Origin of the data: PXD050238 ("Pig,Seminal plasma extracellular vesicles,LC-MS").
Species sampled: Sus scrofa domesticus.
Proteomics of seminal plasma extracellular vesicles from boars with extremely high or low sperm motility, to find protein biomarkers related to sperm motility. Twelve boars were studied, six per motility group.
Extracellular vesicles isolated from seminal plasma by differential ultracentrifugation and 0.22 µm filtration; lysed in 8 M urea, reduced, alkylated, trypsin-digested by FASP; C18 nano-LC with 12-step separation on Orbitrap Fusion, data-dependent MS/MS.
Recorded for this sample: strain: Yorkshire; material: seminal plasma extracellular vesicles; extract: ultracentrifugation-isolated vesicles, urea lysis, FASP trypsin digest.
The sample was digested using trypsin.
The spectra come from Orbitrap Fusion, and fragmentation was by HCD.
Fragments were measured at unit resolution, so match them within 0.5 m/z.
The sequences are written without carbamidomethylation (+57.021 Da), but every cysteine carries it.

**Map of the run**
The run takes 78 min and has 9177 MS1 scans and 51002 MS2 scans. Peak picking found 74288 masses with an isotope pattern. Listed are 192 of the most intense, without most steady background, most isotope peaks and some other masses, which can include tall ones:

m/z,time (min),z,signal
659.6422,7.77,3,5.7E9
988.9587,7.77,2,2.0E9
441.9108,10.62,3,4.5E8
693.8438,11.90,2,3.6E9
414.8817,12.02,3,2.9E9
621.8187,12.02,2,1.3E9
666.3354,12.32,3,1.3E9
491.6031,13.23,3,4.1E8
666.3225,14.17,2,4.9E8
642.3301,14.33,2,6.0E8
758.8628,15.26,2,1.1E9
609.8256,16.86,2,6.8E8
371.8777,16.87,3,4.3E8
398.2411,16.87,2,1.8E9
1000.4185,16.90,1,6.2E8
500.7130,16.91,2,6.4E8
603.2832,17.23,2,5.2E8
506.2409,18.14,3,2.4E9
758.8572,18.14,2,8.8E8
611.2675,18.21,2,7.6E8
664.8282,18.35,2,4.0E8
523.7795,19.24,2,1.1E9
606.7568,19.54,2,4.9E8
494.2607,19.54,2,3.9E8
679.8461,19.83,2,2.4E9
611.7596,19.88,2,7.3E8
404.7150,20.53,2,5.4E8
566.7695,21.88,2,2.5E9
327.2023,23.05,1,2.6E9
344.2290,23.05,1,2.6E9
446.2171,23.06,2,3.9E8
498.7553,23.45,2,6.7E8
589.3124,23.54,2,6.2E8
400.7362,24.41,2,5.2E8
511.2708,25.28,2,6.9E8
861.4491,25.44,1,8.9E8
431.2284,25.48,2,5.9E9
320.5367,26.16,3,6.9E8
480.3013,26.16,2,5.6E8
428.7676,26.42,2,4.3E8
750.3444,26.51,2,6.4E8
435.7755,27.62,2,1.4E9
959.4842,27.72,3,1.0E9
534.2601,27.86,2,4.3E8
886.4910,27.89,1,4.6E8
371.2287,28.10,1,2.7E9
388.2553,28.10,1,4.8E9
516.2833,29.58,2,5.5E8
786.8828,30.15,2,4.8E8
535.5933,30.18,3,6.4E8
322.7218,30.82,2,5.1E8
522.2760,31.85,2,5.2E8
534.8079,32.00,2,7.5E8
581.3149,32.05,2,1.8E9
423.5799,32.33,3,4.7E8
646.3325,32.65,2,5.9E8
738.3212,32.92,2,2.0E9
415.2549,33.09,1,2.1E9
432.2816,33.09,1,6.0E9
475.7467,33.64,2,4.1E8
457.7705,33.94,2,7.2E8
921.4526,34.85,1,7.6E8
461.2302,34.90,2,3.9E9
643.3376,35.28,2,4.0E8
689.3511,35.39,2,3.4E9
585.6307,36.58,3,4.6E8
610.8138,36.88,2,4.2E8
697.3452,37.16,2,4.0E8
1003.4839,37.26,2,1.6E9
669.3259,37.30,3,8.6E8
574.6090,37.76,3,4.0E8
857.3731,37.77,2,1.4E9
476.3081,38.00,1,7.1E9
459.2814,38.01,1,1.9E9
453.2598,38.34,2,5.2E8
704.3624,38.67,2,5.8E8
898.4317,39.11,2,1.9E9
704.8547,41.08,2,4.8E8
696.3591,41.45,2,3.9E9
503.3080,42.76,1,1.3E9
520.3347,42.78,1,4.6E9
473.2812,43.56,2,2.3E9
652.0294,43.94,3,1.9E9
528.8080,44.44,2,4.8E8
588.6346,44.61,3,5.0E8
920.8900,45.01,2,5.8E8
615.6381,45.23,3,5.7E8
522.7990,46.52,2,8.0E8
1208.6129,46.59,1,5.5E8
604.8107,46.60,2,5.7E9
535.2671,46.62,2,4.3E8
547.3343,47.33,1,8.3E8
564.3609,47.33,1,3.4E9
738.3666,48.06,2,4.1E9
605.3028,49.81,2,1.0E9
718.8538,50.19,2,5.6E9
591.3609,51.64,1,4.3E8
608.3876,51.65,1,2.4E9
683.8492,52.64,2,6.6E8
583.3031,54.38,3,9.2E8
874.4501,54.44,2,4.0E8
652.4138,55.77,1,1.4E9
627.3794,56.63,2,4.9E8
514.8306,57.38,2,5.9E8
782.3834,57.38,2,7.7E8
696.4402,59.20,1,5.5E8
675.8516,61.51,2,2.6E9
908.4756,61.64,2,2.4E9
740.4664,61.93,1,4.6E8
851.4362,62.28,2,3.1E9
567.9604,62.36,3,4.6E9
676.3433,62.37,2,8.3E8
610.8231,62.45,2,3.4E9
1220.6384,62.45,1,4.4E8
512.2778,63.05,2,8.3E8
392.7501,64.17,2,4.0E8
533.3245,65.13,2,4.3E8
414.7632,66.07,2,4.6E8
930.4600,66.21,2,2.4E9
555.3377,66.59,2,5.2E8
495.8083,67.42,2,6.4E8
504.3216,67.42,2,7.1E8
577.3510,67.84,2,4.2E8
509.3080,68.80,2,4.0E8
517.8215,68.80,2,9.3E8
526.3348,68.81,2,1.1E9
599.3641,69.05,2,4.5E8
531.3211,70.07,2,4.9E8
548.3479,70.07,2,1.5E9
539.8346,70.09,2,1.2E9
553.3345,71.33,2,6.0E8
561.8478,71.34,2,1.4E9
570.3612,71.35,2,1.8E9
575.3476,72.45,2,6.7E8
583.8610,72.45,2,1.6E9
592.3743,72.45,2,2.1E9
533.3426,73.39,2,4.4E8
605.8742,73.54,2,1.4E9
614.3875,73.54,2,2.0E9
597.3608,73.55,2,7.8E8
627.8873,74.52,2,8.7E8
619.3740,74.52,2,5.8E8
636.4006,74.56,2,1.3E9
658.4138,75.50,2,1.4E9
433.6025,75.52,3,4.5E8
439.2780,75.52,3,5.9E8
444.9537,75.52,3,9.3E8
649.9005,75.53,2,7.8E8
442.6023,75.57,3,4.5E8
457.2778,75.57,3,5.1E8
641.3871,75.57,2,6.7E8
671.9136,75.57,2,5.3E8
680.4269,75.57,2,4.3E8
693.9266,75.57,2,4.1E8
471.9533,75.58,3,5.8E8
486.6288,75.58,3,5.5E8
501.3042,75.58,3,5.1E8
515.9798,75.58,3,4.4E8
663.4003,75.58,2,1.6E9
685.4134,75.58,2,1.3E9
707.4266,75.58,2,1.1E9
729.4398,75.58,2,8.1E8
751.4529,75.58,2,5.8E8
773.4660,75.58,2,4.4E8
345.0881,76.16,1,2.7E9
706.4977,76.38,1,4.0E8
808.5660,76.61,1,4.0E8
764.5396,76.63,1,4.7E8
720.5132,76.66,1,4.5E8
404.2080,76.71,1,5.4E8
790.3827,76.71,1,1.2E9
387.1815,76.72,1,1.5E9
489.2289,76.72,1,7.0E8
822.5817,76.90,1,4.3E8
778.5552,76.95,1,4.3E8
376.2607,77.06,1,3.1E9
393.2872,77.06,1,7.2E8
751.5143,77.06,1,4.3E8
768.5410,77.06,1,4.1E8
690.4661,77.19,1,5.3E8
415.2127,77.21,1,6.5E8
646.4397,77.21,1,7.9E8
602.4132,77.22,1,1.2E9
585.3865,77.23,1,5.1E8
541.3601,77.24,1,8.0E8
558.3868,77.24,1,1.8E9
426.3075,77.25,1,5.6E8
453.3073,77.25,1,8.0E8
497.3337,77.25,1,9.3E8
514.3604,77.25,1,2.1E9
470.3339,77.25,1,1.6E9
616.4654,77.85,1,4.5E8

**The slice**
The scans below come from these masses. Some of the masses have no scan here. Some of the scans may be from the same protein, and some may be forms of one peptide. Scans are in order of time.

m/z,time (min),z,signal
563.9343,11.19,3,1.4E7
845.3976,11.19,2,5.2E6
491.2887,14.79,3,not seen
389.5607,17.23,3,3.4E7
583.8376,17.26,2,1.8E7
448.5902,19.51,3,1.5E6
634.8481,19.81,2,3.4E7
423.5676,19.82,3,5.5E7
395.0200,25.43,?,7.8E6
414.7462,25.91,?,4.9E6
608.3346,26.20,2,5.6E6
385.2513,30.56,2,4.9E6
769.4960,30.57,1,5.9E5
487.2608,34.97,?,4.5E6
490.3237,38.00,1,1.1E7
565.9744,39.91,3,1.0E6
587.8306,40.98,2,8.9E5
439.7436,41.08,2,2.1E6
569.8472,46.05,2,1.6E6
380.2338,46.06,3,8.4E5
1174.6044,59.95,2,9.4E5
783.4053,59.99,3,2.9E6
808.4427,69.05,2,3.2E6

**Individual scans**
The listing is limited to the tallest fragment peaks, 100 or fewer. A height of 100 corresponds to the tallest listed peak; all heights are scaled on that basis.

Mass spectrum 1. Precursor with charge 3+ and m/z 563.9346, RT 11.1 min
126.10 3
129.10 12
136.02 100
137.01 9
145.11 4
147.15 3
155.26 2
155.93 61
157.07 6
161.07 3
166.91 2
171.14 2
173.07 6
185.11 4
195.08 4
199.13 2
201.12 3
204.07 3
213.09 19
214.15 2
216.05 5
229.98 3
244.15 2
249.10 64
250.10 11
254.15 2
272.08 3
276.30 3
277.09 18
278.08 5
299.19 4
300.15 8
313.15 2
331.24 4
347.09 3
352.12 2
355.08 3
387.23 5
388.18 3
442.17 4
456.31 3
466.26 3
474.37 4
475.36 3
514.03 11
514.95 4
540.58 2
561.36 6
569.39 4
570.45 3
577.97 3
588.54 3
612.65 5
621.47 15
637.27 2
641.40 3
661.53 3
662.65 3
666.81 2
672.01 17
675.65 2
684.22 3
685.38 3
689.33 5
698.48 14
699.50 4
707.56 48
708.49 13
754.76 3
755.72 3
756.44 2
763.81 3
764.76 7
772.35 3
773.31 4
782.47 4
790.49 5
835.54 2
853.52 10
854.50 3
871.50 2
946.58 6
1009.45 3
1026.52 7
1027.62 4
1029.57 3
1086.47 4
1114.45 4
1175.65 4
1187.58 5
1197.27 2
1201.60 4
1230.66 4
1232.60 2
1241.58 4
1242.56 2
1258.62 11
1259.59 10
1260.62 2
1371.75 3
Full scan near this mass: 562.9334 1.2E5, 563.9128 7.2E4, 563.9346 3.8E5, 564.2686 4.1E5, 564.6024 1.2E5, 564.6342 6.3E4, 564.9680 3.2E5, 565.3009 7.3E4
Suggested sequence: YLATSQPRPDSSSSGH
Match probability: 0.99
Fragment ions: 136.02 [imm(Y)], 249.10 [a2], 155.93 [y1], 707.56 [y14(2+)], 213.09 [y2], 277.09 [b2], 672.01 [y13(2+)], 621.47 [y12(2+)], 698.48 [y14-18(2+)], 514.03 [y10(2+)], 300.15 [y3], 1026.52 [y10], 561.36 [y6], 1241.58 [y12], 773.31 [y8], 1027.62 [y10+i], 1242.56 [y12+i]

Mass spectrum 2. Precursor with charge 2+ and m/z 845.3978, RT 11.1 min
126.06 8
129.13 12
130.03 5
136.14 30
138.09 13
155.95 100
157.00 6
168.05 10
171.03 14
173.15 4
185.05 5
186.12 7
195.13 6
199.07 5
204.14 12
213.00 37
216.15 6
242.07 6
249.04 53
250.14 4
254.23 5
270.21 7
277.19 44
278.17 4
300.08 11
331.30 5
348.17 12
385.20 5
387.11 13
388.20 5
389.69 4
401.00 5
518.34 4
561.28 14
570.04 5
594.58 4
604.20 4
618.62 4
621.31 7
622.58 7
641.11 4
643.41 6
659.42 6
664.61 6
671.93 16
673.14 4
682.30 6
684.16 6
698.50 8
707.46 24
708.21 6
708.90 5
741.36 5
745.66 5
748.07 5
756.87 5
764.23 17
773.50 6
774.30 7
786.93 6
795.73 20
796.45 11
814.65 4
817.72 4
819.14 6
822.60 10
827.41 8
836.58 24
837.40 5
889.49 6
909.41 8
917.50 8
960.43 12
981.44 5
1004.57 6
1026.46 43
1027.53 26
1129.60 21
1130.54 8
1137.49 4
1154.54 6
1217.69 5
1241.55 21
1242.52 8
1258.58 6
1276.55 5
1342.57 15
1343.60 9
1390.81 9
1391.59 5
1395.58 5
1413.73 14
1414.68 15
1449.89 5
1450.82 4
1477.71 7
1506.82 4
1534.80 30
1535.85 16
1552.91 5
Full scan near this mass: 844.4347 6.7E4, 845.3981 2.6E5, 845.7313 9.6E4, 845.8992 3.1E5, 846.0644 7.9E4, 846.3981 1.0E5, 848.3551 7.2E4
The same neutral mass as scan 1, at another charge and at about the same time. Recurring here: scan 1's y2, y3, y6, y10, y12, y12(2+), y13(2+) and y14(2+).
Suggested sequence: YLATSQPRPDSSSSGH
Match probability: 0.99
Fragment ions: 155.95 [y1], 249.04 [a2], 277.19 [b2], 1026.46 [y10], 213.00 [y2], 1534.80 [b15], 1027.53 [y10+i], 836.58 [precursor-18(2+)], 707.46 [y14(2+)], 1129.60 [b10], 1241.55 [y12], 671.93 [y13(2+)], 1535.85 [b15+i], 1342.57 [y13], 1414.68 [y14+i], 561.28 [y6], 1413.73 [y14], 387.11 [y4], 138.09 [y1-18], 348.17 [b3], 300.08 [y3], 1343.60 [y13+i], 1390.81 [b13], 917.50 [b8], 1242.52 [y12+i], 698.50 [y14-18(2+)], 1130.54 [b10+i], 1477.71 [b14], 621.31 [y12(2+)], 1154.54 [y11], 889.49 [a8], 195.13 [y2-18], 1395.58 [y14-18], 518.34 [b5-18], 1137.49 [y11-17]

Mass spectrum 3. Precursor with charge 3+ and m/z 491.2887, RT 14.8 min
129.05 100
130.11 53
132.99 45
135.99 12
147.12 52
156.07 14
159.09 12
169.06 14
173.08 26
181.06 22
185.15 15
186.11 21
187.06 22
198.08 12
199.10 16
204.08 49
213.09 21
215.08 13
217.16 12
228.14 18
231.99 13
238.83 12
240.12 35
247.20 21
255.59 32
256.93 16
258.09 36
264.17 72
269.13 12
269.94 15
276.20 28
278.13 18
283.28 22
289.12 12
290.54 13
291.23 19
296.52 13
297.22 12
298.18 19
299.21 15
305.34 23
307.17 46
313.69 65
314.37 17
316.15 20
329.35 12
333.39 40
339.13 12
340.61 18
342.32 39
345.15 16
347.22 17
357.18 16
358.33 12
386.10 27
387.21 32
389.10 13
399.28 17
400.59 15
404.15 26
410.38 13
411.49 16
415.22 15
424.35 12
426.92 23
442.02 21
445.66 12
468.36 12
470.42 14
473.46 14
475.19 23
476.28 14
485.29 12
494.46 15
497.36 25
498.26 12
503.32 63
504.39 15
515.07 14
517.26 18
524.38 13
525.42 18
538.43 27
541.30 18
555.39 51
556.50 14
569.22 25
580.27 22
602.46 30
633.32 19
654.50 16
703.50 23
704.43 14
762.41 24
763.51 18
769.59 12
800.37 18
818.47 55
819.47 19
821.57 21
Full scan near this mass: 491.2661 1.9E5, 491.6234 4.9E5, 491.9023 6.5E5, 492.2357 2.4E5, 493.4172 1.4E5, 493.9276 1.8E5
Suggested sequence: KKGQIVDTVVQEK
Match probability: 0.99
Fragment ions: 129.05 [b2(2+) or y1-18], 503.32 [y4], 818.47 [y7], 147.12 [y1], 555.39 [b5], 602.46 [y5], 276.20 [y2], 404.15 [y3], 703.50 [y6], 819.47 [y7+i], 654.50 [b6], 504.39 [y4+i], 556.50 [b5+i], 704.43 [y6+i], 297.22 [b3-17]

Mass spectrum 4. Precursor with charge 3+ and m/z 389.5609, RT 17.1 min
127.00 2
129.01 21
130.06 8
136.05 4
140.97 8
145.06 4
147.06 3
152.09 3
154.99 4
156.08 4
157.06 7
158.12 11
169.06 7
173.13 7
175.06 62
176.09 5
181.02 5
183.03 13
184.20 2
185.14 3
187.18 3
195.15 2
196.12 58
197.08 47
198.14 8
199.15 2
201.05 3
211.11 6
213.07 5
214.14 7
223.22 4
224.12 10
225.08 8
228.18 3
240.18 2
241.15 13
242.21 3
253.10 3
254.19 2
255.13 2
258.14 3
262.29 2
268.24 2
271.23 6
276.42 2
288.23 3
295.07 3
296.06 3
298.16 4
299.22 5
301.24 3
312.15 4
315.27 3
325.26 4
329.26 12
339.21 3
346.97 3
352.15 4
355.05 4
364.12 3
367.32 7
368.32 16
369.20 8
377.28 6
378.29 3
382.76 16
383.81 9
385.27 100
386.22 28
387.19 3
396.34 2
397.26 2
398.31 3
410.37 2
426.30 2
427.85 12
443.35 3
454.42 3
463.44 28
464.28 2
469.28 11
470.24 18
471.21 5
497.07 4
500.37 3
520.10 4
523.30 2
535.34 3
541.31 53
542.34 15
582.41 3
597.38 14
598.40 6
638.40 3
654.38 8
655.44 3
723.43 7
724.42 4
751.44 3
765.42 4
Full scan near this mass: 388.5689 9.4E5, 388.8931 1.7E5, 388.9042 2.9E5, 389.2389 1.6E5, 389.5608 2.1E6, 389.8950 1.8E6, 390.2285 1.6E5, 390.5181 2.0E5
Suggested sequence: QLATRPDPLR
Match probability: 0.99
Fragment ions: 385.27 [y3], 175.06 [y1], 386.22 [y3+i], 463.44 [y8(2+)], 368.32 [y3-17 or y6-18(2+)], 382.76 [b7-18(2+)], 597.38 [y5], 427.85 [y7(2+)], 158.12 [y1-17], 224.12 [b2-18], 598.40 [y5+i], 288.23 [y2], 500.37 [y4]

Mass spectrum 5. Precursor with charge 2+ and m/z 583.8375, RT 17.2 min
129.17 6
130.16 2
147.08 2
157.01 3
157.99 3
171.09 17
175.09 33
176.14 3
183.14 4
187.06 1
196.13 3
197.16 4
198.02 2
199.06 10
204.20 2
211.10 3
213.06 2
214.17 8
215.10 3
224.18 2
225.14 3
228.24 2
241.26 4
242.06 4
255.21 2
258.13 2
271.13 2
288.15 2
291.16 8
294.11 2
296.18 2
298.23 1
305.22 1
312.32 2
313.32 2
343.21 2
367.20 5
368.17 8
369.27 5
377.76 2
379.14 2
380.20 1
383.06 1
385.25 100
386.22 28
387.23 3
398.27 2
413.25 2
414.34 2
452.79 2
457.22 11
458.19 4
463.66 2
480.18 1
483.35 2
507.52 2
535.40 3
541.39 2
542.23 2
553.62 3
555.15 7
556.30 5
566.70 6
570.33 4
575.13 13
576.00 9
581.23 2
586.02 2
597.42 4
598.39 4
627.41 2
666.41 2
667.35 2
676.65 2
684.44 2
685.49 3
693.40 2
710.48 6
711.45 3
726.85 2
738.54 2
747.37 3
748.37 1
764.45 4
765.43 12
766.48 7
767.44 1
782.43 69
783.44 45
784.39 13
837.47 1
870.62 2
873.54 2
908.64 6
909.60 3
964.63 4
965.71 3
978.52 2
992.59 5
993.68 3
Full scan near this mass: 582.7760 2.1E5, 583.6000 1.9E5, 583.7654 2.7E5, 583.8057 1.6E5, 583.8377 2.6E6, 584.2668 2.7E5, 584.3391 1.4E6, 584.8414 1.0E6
The same neutral mass as scan 4, at another charge and at about the same time. Shared peaks include that scan's y1, y2, y3 and y5.
Suggested sequence: QLATRPDPLR
Match probability: 0.99
Fragment ions: 385.25 [y3], 782.43 [b7], 783.44 [b7+i], 175.09 [y1], 575.13 [precursor-18(2+)], 765.43 [b7-17], 214.17 [a2], 368.17 [y3-17 or y6-18(2+)], 766.48 [b7-17+i], 992.59 [b9], 367.20 [y3-18], 764.45 [b7-18], 597.42 [y5], 570.33 [b5], 242.06 [b2], 225.14 [b2-17], 993.68 [b9+i], 271.13 [y2-17], 224.18 [b2-18], 313.32 [b3], 288.15 [y2]

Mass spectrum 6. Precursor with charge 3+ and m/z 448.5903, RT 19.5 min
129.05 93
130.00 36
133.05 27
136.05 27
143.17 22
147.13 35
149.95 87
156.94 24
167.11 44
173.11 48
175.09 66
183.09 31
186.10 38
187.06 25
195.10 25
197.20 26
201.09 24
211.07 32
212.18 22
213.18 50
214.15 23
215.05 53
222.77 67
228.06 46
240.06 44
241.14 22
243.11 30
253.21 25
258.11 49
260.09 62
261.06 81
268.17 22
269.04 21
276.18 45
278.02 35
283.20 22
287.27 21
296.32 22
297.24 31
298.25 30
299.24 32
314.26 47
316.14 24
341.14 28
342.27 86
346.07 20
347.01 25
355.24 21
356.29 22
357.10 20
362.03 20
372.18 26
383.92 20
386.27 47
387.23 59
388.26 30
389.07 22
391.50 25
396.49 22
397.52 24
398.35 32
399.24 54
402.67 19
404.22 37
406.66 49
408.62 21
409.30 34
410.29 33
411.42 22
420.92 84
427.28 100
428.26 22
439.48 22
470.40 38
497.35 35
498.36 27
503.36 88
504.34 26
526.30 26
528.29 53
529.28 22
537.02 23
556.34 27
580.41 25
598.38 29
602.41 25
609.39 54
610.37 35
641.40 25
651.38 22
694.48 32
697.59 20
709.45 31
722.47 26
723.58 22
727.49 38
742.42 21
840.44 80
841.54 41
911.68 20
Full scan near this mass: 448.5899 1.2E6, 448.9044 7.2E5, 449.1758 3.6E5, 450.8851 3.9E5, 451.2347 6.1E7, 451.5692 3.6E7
Compared with scan 3, this peptide measures about 128.10 Da lighter. Shared peaks include that scan's y1, y2, y3, y4 and y5. Moved by the same mass: that scan's b5 to 427.28 (b4 here), b6 to 526.30 (b5 here).
Suggested sequence: KGQIVDTVVQEK
Match probability: 0.99
Fragment ions: 427.28 [b4], 503.36 [y4], 314.26 [b3], 276.18 [y2], 186.10 [b2], 404.22 [y3], 147.13 [y1], 504.34 [y4+i], 526.30 [b5], 641.40 [b6], 602.41 [y5], 428.26 [b4+i], 742.42 [b7]

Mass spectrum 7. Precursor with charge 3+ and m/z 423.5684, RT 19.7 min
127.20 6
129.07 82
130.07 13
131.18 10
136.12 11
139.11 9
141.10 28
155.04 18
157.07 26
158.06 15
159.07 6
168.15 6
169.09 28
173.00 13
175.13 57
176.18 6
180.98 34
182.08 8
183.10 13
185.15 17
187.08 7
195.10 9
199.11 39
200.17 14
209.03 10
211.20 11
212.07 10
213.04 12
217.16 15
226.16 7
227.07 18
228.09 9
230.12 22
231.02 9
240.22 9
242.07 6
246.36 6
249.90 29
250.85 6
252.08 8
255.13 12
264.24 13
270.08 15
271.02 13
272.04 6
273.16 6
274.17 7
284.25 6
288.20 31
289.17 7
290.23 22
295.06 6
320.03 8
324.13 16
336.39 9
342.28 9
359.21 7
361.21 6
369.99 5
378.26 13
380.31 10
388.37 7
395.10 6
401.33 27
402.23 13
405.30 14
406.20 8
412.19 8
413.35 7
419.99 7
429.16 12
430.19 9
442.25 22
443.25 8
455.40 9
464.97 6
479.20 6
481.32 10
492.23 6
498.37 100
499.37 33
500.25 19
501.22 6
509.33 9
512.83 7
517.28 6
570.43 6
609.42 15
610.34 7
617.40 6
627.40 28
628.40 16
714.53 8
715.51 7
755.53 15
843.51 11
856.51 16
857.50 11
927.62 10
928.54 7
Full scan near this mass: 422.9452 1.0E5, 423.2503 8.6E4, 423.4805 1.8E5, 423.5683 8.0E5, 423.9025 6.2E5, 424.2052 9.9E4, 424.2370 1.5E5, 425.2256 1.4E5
Suggested sequence: EDPATKEPLLR
Match probability: 0.99
Fragment ions: 498.37 [y4], 175.13 [y1], 499.37 [y4+i], 288.20 [y2], 627.40 [y5], 401.33 [y3], 227.07 [b2-18], 324.13 [b3-18], 856.51 [y7], 755.53 [y6], 378.26 [y6(2+)], 857.50 [y7+i], 927.62 [y8], 481.32 [y4-17], 342.28 [b3 or y9(3+)], 928.54 [y8+i], 512.83 [y9(2+)], 570.43 [y10(2+)]

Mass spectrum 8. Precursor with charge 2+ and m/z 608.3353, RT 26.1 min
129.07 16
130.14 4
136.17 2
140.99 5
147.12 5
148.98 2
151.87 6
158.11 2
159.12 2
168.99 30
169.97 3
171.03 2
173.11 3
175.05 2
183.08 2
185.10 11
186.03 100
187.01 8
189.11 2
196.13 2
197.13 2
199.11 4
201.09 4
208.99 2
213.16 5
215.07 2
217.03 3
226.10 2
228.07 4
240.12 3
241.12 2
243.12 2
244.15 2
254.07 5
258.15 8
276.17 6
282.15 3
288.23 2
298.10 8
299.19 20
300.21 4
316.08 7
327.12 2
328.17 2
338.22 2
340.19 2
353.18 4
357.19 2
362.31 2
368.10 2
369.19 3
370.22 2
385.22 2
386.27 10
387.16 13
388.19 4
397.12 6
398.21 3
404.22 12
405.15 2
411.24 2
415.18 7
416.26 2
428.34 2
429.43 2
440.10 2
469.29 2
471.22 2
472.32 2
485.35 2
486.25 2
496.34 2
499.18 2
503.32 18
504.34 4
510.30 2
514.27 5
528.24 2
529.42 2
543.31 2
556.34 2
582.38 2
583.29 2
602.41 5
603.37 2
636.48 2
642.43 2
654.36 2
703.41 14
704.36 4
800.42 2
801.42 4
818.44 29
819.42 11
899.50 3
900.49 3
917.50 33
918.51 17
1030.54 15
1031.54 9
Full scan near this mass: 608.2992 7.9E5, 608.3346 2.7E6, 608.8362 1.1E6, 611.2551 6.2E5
Relative to scan 6, the neutral mass is about 128.09 Da lighter. Recurring here: that scan's y1, y2, y3, y4 and y5. Shifted by that mass: scan 6's b3 to 186.03 (b2 here), b4 to 299.19 (b3 here).
Suggested sequence: GQIVDTVVQEK
Match probability: 0.99
Fragment ions: 186.03 [b2], 917.50 [y8], 168.99 [b2-17], 818.44 [y7], 299.19 [b3], 503.32 [y4], 918.51 [y8+i], 129.07 [y1-18], 1030.54 [y9], 703.41 [y6], 387.16 [y3-17], 404.22 [y3], 819.42 [y7+i], 386.27 [y3-18], 1031.54 [y9+i], 258.15 [y2-18], 276.17 [y2], 147.12 [y1], 602.41 [y5], 704.36 [y6+i], 388.19 [y3-17+i], 801.42 [y7-17], 504.34 [y4+i], 282.15 [b3-17], 899.50 [y8-18], 800.42 [y7-18], 405.15 [y3+i], 158.11 [a2], 603.37 [y5+i]

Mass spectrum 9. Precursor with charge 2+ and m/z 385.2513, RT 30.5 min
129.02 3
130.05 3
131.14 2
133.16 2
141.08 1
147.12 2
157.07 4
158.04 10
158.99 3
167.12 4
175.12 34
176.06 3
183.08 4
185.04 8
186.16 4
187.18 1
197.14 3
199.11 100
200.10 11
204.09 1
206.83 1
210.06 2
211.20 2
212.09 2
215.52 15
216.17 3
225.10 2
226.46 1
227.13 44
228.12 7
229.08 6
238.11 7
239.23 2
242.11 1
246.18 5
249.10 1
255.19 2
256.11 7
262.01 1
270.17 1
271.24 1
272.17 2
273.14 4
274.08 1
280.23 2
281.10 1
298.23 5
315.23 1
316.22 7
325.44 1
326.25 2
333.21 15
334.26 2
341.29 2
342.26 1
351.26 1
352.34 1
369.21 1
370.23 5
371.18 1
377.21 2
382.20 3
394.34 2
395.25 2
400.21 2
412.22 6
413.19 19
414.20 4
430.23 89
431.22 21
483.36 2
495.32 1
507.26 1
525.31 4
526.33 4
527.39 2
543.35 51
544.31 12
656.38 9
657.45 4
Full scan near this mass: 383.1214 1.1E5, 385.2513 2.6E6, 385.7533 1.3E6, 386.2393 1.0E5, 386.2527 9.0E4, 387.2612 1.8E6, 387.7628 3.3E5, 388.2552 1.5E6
Suggested sequence: LLLPSAR
Match probability: 0.99
Fragment ions: 199.11 [a2], 430.23 [y4], 543.35 [y5], 227.13 [b2], 175.12 [y1], 431.22 [y4+i], 413.19 [y4-17], 215.52 [y4(2+)], 333.21 [y3], 544.31 [y5+i], 158.04 [y1-17], 656.38 [y6], 316.22 [y3-17], 412.22 [y4-18], 246.18 [y2], 157.07 [y1-18], 657.45 [y6+i], 526.33 [y5-17], 414.20 [y4-17+i], 525.31 [y5-18], 272.17 [y5(2+)], 527.39 [y5-17+i]

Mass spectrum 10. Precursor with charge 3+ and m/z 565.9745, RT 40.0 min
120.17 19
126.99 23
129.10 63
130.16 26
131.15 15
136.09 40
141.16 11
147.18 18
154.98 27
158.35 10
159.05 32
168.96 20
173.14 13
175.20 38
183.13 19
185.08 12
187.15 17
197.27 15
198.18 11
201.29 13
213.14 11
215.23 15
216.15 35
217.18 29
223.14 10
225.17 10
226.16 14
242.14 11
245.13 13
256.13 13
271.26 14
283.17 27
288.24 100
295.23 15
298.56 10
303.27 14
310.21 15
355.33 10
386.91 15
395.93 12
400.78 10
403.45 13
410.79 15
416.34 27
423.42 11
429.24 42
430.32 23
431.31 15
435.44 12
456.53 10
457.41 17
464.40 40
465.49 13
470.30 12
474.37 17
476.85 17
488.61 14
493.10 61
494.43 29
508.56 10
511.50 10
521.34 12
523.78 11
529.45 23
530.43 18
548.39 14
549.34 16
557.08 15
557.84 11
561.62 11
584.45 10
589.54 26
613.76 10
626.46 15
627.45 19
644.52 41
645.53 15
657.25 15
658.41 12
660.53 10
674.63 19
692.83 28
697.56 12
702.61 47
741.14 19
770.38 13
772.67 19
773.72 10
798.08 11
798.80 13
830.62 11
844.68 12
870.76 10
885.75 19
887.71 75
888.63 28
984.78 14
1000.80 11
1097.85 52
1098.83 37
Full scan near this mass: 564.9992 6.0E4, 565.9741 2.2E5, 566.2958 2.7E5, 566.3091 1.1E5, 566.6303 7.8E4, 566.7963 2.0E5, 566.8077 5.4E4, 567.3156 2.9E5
Suggested sequence: TGGPASKPDLQDILQR
Match probability: 0.99
Fragment ions: 1097.85 [y9], 644.52 [y5], 175.20 [y1], 1098.83 [y9+i], 216.15 [b3], 159.05 [b2], 416.34 [y3], 529.45 [y4], 627.45 [y5-17], 741.14 [y13(2+)], 549.34 [y9(2+)], 626.46 [y5-18], 645.53 [y5+i], 295.23 [b4-18], 303.27 [y2], 697.56 [b14(2+)], 798.08 [y15(2+)], 141.16 [b2-18], 584.45 [b12(2+)]

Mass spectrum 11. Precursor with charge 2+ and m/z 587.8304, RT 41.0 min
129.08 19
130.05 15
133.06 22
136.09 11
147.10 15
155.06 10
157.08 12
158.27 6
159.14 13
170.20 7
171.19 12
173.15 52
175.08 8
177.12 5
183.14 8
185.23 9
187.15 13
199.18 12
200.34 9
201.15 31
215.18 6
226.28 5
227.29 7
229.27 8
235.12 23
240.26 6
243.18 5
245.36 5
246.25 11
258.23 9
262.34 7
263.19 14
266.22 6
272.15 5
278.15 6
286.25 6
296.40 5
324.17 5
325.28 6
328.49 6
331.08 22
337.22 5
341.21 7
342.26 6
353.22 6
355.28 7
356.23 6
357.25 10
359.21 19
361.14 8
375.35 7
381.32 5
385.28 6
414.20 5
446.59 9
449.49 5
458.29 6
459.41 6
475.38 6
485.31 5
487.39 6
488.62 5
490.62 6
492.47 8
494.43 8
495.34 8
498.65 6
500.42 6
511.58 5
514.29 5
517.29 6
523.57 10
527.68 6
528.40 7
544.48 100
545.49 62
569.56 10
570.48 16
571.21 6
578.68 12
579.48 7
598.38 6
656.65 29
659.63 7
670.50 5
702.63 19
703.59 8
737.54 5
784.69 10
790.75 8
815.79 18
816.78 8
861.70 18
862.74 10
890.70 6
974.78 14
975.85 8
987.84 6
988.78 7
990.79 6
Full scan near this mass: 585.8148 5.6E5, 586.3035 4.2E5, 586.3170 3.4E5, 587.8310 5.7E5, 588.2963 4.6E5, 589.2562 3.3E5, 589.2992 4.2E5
Suggested sequence: TVIAMNGIEVK
Match probability: 0.99
Fragment ions: 173.15 [a2], 201.15 [b2], 861.70 [y8], 147.10 [y1], 974.78 [y9], 246.25 [y2], 357.25 [y3-18 or a4], 862.74 [y8+i], 183.14 [b2-18], 975.85 [y9+i], 229.27 [y2-17], 375.35 [y3], 385.28 [b4], 286.25 [a3], 670.50 [b7-17], 296.40 [b3-18]

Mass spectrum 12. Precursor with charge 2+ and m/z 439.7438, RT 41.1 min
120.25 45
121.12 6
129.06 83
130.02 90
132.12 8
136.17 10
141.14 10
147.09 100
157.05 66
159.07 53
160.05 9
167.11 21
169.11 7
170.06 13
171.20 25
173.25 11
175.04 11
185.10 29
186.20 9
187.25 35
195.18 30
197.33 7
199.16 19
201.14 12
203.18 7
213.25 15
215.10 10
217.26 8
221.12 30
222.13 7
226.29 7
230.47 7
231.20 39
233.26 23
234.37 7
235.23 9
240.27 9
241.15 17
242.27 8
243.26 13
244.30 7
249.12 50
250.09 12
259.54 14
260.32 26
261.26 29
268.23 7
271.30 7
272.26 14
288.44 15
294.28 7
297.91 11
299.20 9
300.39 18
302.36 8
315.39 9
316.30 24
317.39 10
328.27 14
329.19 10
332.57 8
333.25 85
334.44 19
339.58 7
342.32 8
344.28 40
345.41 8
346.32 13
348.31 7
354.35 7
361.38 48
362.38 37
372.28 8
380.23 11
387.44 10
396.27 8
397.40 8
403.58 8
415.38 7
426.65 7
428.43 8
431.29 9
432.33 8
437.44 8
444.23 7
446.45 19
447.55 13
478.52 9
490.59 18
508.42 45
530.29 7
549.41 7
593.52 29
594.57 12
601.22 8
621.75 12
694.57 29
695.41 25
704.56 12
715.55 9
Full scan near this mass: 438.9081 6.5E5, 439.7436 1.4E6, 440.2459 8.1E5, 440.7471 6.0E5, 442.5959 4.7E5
Suggested sequence: SPTFIWK
Match probability: 0.90
Fragment ions: 147.09 [y1], 333.25 [y2], 129.06 [y1-18], 157.05 [a2], 159.07 [imm(W)], 120.25 [imm(F)], 593.52 [y4], 694.57 [y5], 185.10 [b2], 167.11 [b2-18], 446.45 [y3], 594.57 [y4+i], 268.23 [b3-18], 415.38 [b4-18]

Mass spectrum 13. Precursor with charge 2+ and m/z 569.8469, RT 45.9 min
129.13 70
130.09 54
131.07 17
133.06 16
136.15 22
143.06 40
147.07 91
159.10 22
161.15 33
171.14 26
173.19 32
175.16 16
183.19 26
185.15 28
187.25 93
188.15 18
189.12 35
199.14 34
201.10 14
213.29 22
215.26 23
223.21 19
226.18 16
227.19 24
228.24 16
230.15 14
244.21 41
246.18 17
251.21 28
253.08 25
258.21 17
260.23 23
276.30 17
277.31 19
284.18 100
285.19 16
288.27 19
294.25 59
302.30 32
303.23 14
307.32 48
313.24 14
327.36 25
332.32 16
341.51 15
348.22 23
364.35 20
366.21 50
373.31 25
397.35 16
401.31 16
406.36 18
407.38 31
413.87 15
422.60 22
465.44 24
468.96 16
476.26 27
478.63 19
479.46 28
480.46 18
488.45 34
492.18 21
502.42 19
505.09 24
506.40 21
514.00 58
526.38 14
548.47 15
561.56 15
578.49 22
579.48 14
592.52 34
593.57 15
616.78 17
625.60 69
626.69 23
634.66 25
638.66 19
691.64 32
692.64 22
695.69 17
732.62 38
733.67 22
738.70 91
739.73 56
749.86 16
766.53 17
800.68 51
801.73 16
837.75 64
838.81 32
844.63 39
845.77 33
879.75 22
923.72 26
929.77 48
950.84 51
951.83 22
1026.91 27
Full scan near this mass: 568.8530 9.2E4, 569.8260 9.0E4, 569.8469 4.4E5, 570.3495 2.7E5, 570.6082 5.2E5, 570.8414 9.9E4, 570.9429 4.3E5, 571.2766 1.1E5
Suggested sequence: STLVLHDLLK
Match probability: 0.99
Fragment ions: 738.70 [y6], 147.07 [y1], 625.60 [y5], 837.75 [y7], 739.73 [y6+i], 950.84 [y8], 189.12 [b2], 488.45 [y4], 161.15 [a2], 838.81 [y7+i], 302.30 [b3], 171.14 [b2-18], 373.31 [y3 or a4], 260.23 [y2], 626.69 [y5+i], 951.83 [y8+i], 879.75 [b8], 766.53 [b7], 401.31 [b4]

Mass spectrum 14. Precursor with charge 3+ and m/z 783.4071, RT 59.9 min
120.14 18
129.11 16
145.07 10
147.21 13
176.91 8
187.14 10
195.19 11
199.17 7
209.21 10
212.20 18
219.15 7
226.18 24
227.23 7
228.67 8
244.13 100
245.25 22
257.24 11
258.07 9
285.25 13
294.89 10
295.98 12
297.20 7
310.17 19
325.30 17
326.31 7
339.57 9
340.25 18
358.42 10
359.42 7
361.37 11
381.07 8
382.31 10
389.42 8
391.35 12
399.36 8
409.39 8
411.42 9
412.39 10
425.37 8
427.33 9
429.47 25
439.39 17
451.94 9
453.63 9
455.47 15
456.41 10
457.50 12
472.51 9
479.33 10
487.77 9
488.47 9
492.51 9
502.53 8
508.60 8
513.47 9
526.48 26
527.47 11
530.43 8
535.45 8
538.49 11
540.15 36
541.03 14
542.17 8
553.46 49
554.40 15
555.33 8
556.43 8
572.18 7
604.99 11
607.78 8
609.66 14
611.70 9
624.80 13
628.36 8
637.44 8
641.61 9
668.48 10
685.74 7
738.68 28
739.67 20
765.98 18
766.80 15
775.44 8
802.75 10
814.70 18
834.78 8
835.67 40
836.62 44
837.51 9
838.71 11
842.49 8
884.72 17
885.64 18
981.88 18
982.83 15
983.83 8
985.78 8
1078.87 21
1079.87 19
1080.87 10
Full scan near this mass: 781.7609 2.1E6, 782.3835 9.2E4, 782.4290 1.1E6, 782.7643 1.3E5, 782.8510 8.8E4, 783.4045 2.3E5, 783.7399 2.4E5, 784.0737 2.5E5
Suggested sequence: ATAGGVPNIGFVGEPPPYAPPDPK
Match probability: 0.99
Fragment ions: 244.13 [y2 or b3], 553.46 [y5], 540.15 [y10(2+)], 1078.87 [y10], 981.88 [y9], 120.14 [imm(F)], 884.72 [y8], 439.39 [b6-18 or y4-17], 147.21 [y1], 457.50 [b6], 838.71 [b10], 668.48 [b8], 358.42 [b5], 535.45 [y5-18], 985.78 [b11]

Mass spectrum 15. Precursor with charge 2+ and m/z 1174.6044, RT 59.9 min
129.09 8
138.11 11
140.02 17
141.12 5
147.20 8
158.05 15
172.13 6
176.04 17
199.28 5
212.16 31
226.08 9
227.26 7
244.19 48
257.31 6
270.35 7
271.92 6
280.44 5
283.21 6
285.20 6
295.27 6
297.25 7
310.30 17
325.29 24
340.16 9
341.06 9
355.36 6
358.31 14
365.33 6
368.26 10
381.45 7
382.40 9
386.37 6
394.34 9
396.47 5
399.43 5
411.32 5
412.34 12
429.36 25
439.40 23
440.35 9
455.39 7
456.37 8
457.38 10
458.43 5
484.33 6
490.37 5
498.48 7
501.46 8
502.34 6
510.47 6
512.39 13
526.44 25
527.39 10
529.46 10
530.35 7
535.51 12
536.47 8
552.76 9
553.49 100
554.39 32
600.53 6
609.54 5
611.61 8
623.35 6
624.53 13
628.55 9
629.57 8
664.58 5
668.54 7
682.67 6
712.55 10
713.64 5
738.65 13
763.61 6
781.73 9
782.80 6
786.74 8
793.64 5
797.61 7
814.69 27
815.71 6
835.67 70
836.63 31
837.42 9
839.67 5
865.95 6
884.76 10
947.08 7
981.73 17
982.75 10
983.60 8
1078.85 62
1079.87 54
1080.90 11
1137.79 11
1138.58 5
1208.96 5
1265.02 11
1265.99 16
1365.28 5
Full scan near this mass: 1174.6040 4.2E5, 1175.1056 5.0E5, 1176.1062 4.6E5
Same neutral mass as scan 14, in a different charge state and at about the same time. Shared peaks include scan 14's b5, b6, b8, y1, y5, y8, y9 and y10.
Suggested sequence: ATAGGVPNIGFVGEPPPYAPPDPK
Match probability: 0.99
Fragment ions: 553.49 [y5], 1078.85 [y10], 1079.87 [y10+i], 244.19 [b3 or y2], 526.44 [a7], 429.36 [a6], 439.40 [b6-18 or y4-17], 981.73 [y9], 358.31 [b5], 624.53 [y6], 535.51 [y5-18], 884.76 [y8], 457.38 [b6], 982.75 [y9+i], 226.08 [b3-18 or y2-18], 340.16 [b5-18], 781.73 [b9], 456.37 [y4], 147.20 [y1], 668.54 [b8], 763.61 [b9-18], 682.67 [y13(2+)], 283.21 [b4-18], 782.80 [b9+i]

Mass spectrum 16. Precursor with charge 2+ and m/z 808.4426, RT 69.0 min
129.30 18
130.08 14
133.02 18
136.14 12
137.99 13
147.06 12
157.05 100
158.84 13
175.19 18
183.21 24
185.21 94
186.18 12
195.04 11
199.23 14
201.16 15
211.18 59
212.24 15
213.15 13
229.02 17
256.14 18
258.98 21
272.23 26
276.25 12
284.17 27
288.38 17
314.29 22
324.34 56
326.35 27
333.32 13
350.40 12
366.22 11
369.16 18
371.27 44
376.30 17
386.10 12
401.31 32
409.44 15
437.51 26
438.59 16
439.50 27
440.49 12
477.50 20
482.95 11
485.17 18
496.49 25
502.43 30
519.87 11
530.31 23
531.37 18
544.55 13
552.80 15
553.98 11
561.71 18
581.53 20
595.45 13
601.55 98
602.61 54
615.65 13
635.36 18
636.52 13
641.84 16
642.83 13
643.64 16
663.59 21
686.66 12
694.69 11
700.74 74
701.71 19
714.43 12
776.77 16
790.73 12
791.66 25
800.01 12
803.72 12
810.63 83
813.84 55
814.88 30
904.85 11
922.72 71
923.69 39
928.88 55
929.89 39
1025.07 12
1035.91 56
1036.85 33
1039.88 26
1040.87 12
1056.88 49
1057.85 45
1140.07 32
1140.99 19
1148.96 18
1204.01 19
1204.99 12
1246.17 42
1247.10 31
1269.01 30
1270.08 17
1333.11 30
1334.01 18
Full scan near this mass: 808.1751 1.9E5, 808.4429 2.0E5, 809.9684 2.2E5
Suggested sequence: ALVEM[+15.9949]QDLVAELLR
Match probability: 0.99
Fragment ions: 601.55 [y5], 185.21 [b2], 700.74 [y6], 813.84 [y7], 928.88 [y8], 1056.88 [y9], 929.89 [y8+i], 401.31 [y3], 814.88 [y7+i], 1333.11 [y11], 1039.88 [y9-17], 701.71 [y6+i], 1204.01 [y10], 1334.01 [y11+i], 175.19 [y1], 288.38 [y2], 1204.99 [y10+i], 1040.87 [y9-17+i], 803.72 [b7]

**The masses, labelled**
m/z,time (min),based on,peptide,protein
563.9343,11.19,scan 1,YLATSQPRPDSSSSGH,Protein tweety homolog (A0A4X1TMB8)
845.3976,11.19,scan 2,YLATSQPRPDSSSSGH,Protein tweety homolog (A0A4X1TMB8)
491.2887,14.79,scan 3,KKGQIVDTVVQEK,Catechol O-methyltransferase (A0A8D1T9I2)
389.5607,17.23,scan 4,QLATRPDPLR,Protein tweety homolog (A0A4X1TMB8)
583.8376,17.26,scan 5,QLATRPDPLR,Protein tweety homolog (A0A4X1TMB8)
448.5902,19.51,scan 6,KGQIVDTVVQEK,Catechol O-methyltransferase (A0A8D1T9I2)
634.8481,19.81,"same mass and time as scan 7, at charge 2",EDPATKEPLLR,Protein tweety homolog (A0A4X1TMB8)
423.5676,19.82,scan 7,EDPATKEPLLR,Protein tweety homolog (A0A4X1TMB8)
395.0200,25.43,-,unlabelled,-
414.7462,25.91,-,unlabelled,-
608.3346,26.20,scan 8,GQIVDTVVQEK,Catechol O-methyltransferase (A0A8D1T9I2)
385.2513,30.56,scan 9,LLLPSAR,Catechol O-methyltransferase (A0A8D1T9I2)
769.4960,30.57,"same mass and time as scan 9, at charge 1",LLLPSAR,Catechol O-methyltransferase (A0A8D1T9I2)
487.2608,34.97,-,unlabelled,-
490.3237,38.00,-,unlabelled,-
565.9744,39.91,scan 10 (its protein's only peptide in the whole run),TGGPASKPDLQDILQR,Tubby-related protein 3 isoform 1 (A0A480JWW4) (rests on one peptide)
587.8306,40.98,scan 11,TVIAMNGIEVK,BCR
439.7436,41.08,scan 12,SPTFIWK,-
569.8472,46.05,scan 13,STLVLHDLLK,BCR
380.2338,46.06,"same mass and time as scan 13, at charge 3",STLVLHDLLK,BCR
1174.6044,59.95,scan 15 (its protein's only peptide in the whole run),ATAGGVPNIGFVGEPPPYAPPDPK,PRRT1B (rests on one peptide)
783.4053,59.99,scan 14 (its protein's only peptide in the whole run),ATAGGVPNIGFVGEPPPYAPPDPK,PRRT1B (rests on one peptide)
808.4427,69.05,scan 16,ALVEM[+15.9949]QDLVAELLR,Protein tweety homolog (A0A4X1TMB8)

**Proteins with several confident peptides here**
- Scans 1, 2, 4, 5, 7 and 16: 4 peptides of Protein tweety homolog (A0A4X1TMB8). These scans cover residues 197-206, 357-370, 375-385 and 549-564 of its 564 residues.
- Scans 3, 6, 8 and 9: 4 peptides of Catechol O-methyltransferase (A0A8D1T9I2). These scans cover residues 94-106 and 128-134 of its 270 residues.
- Scans 11 and 13: 2 peptides of BCR activator of RhoGEF and GTPase (BCR, A0A8D0SV44). These scans cover residues 656-665 and 1021-1031 of its 1296 residues.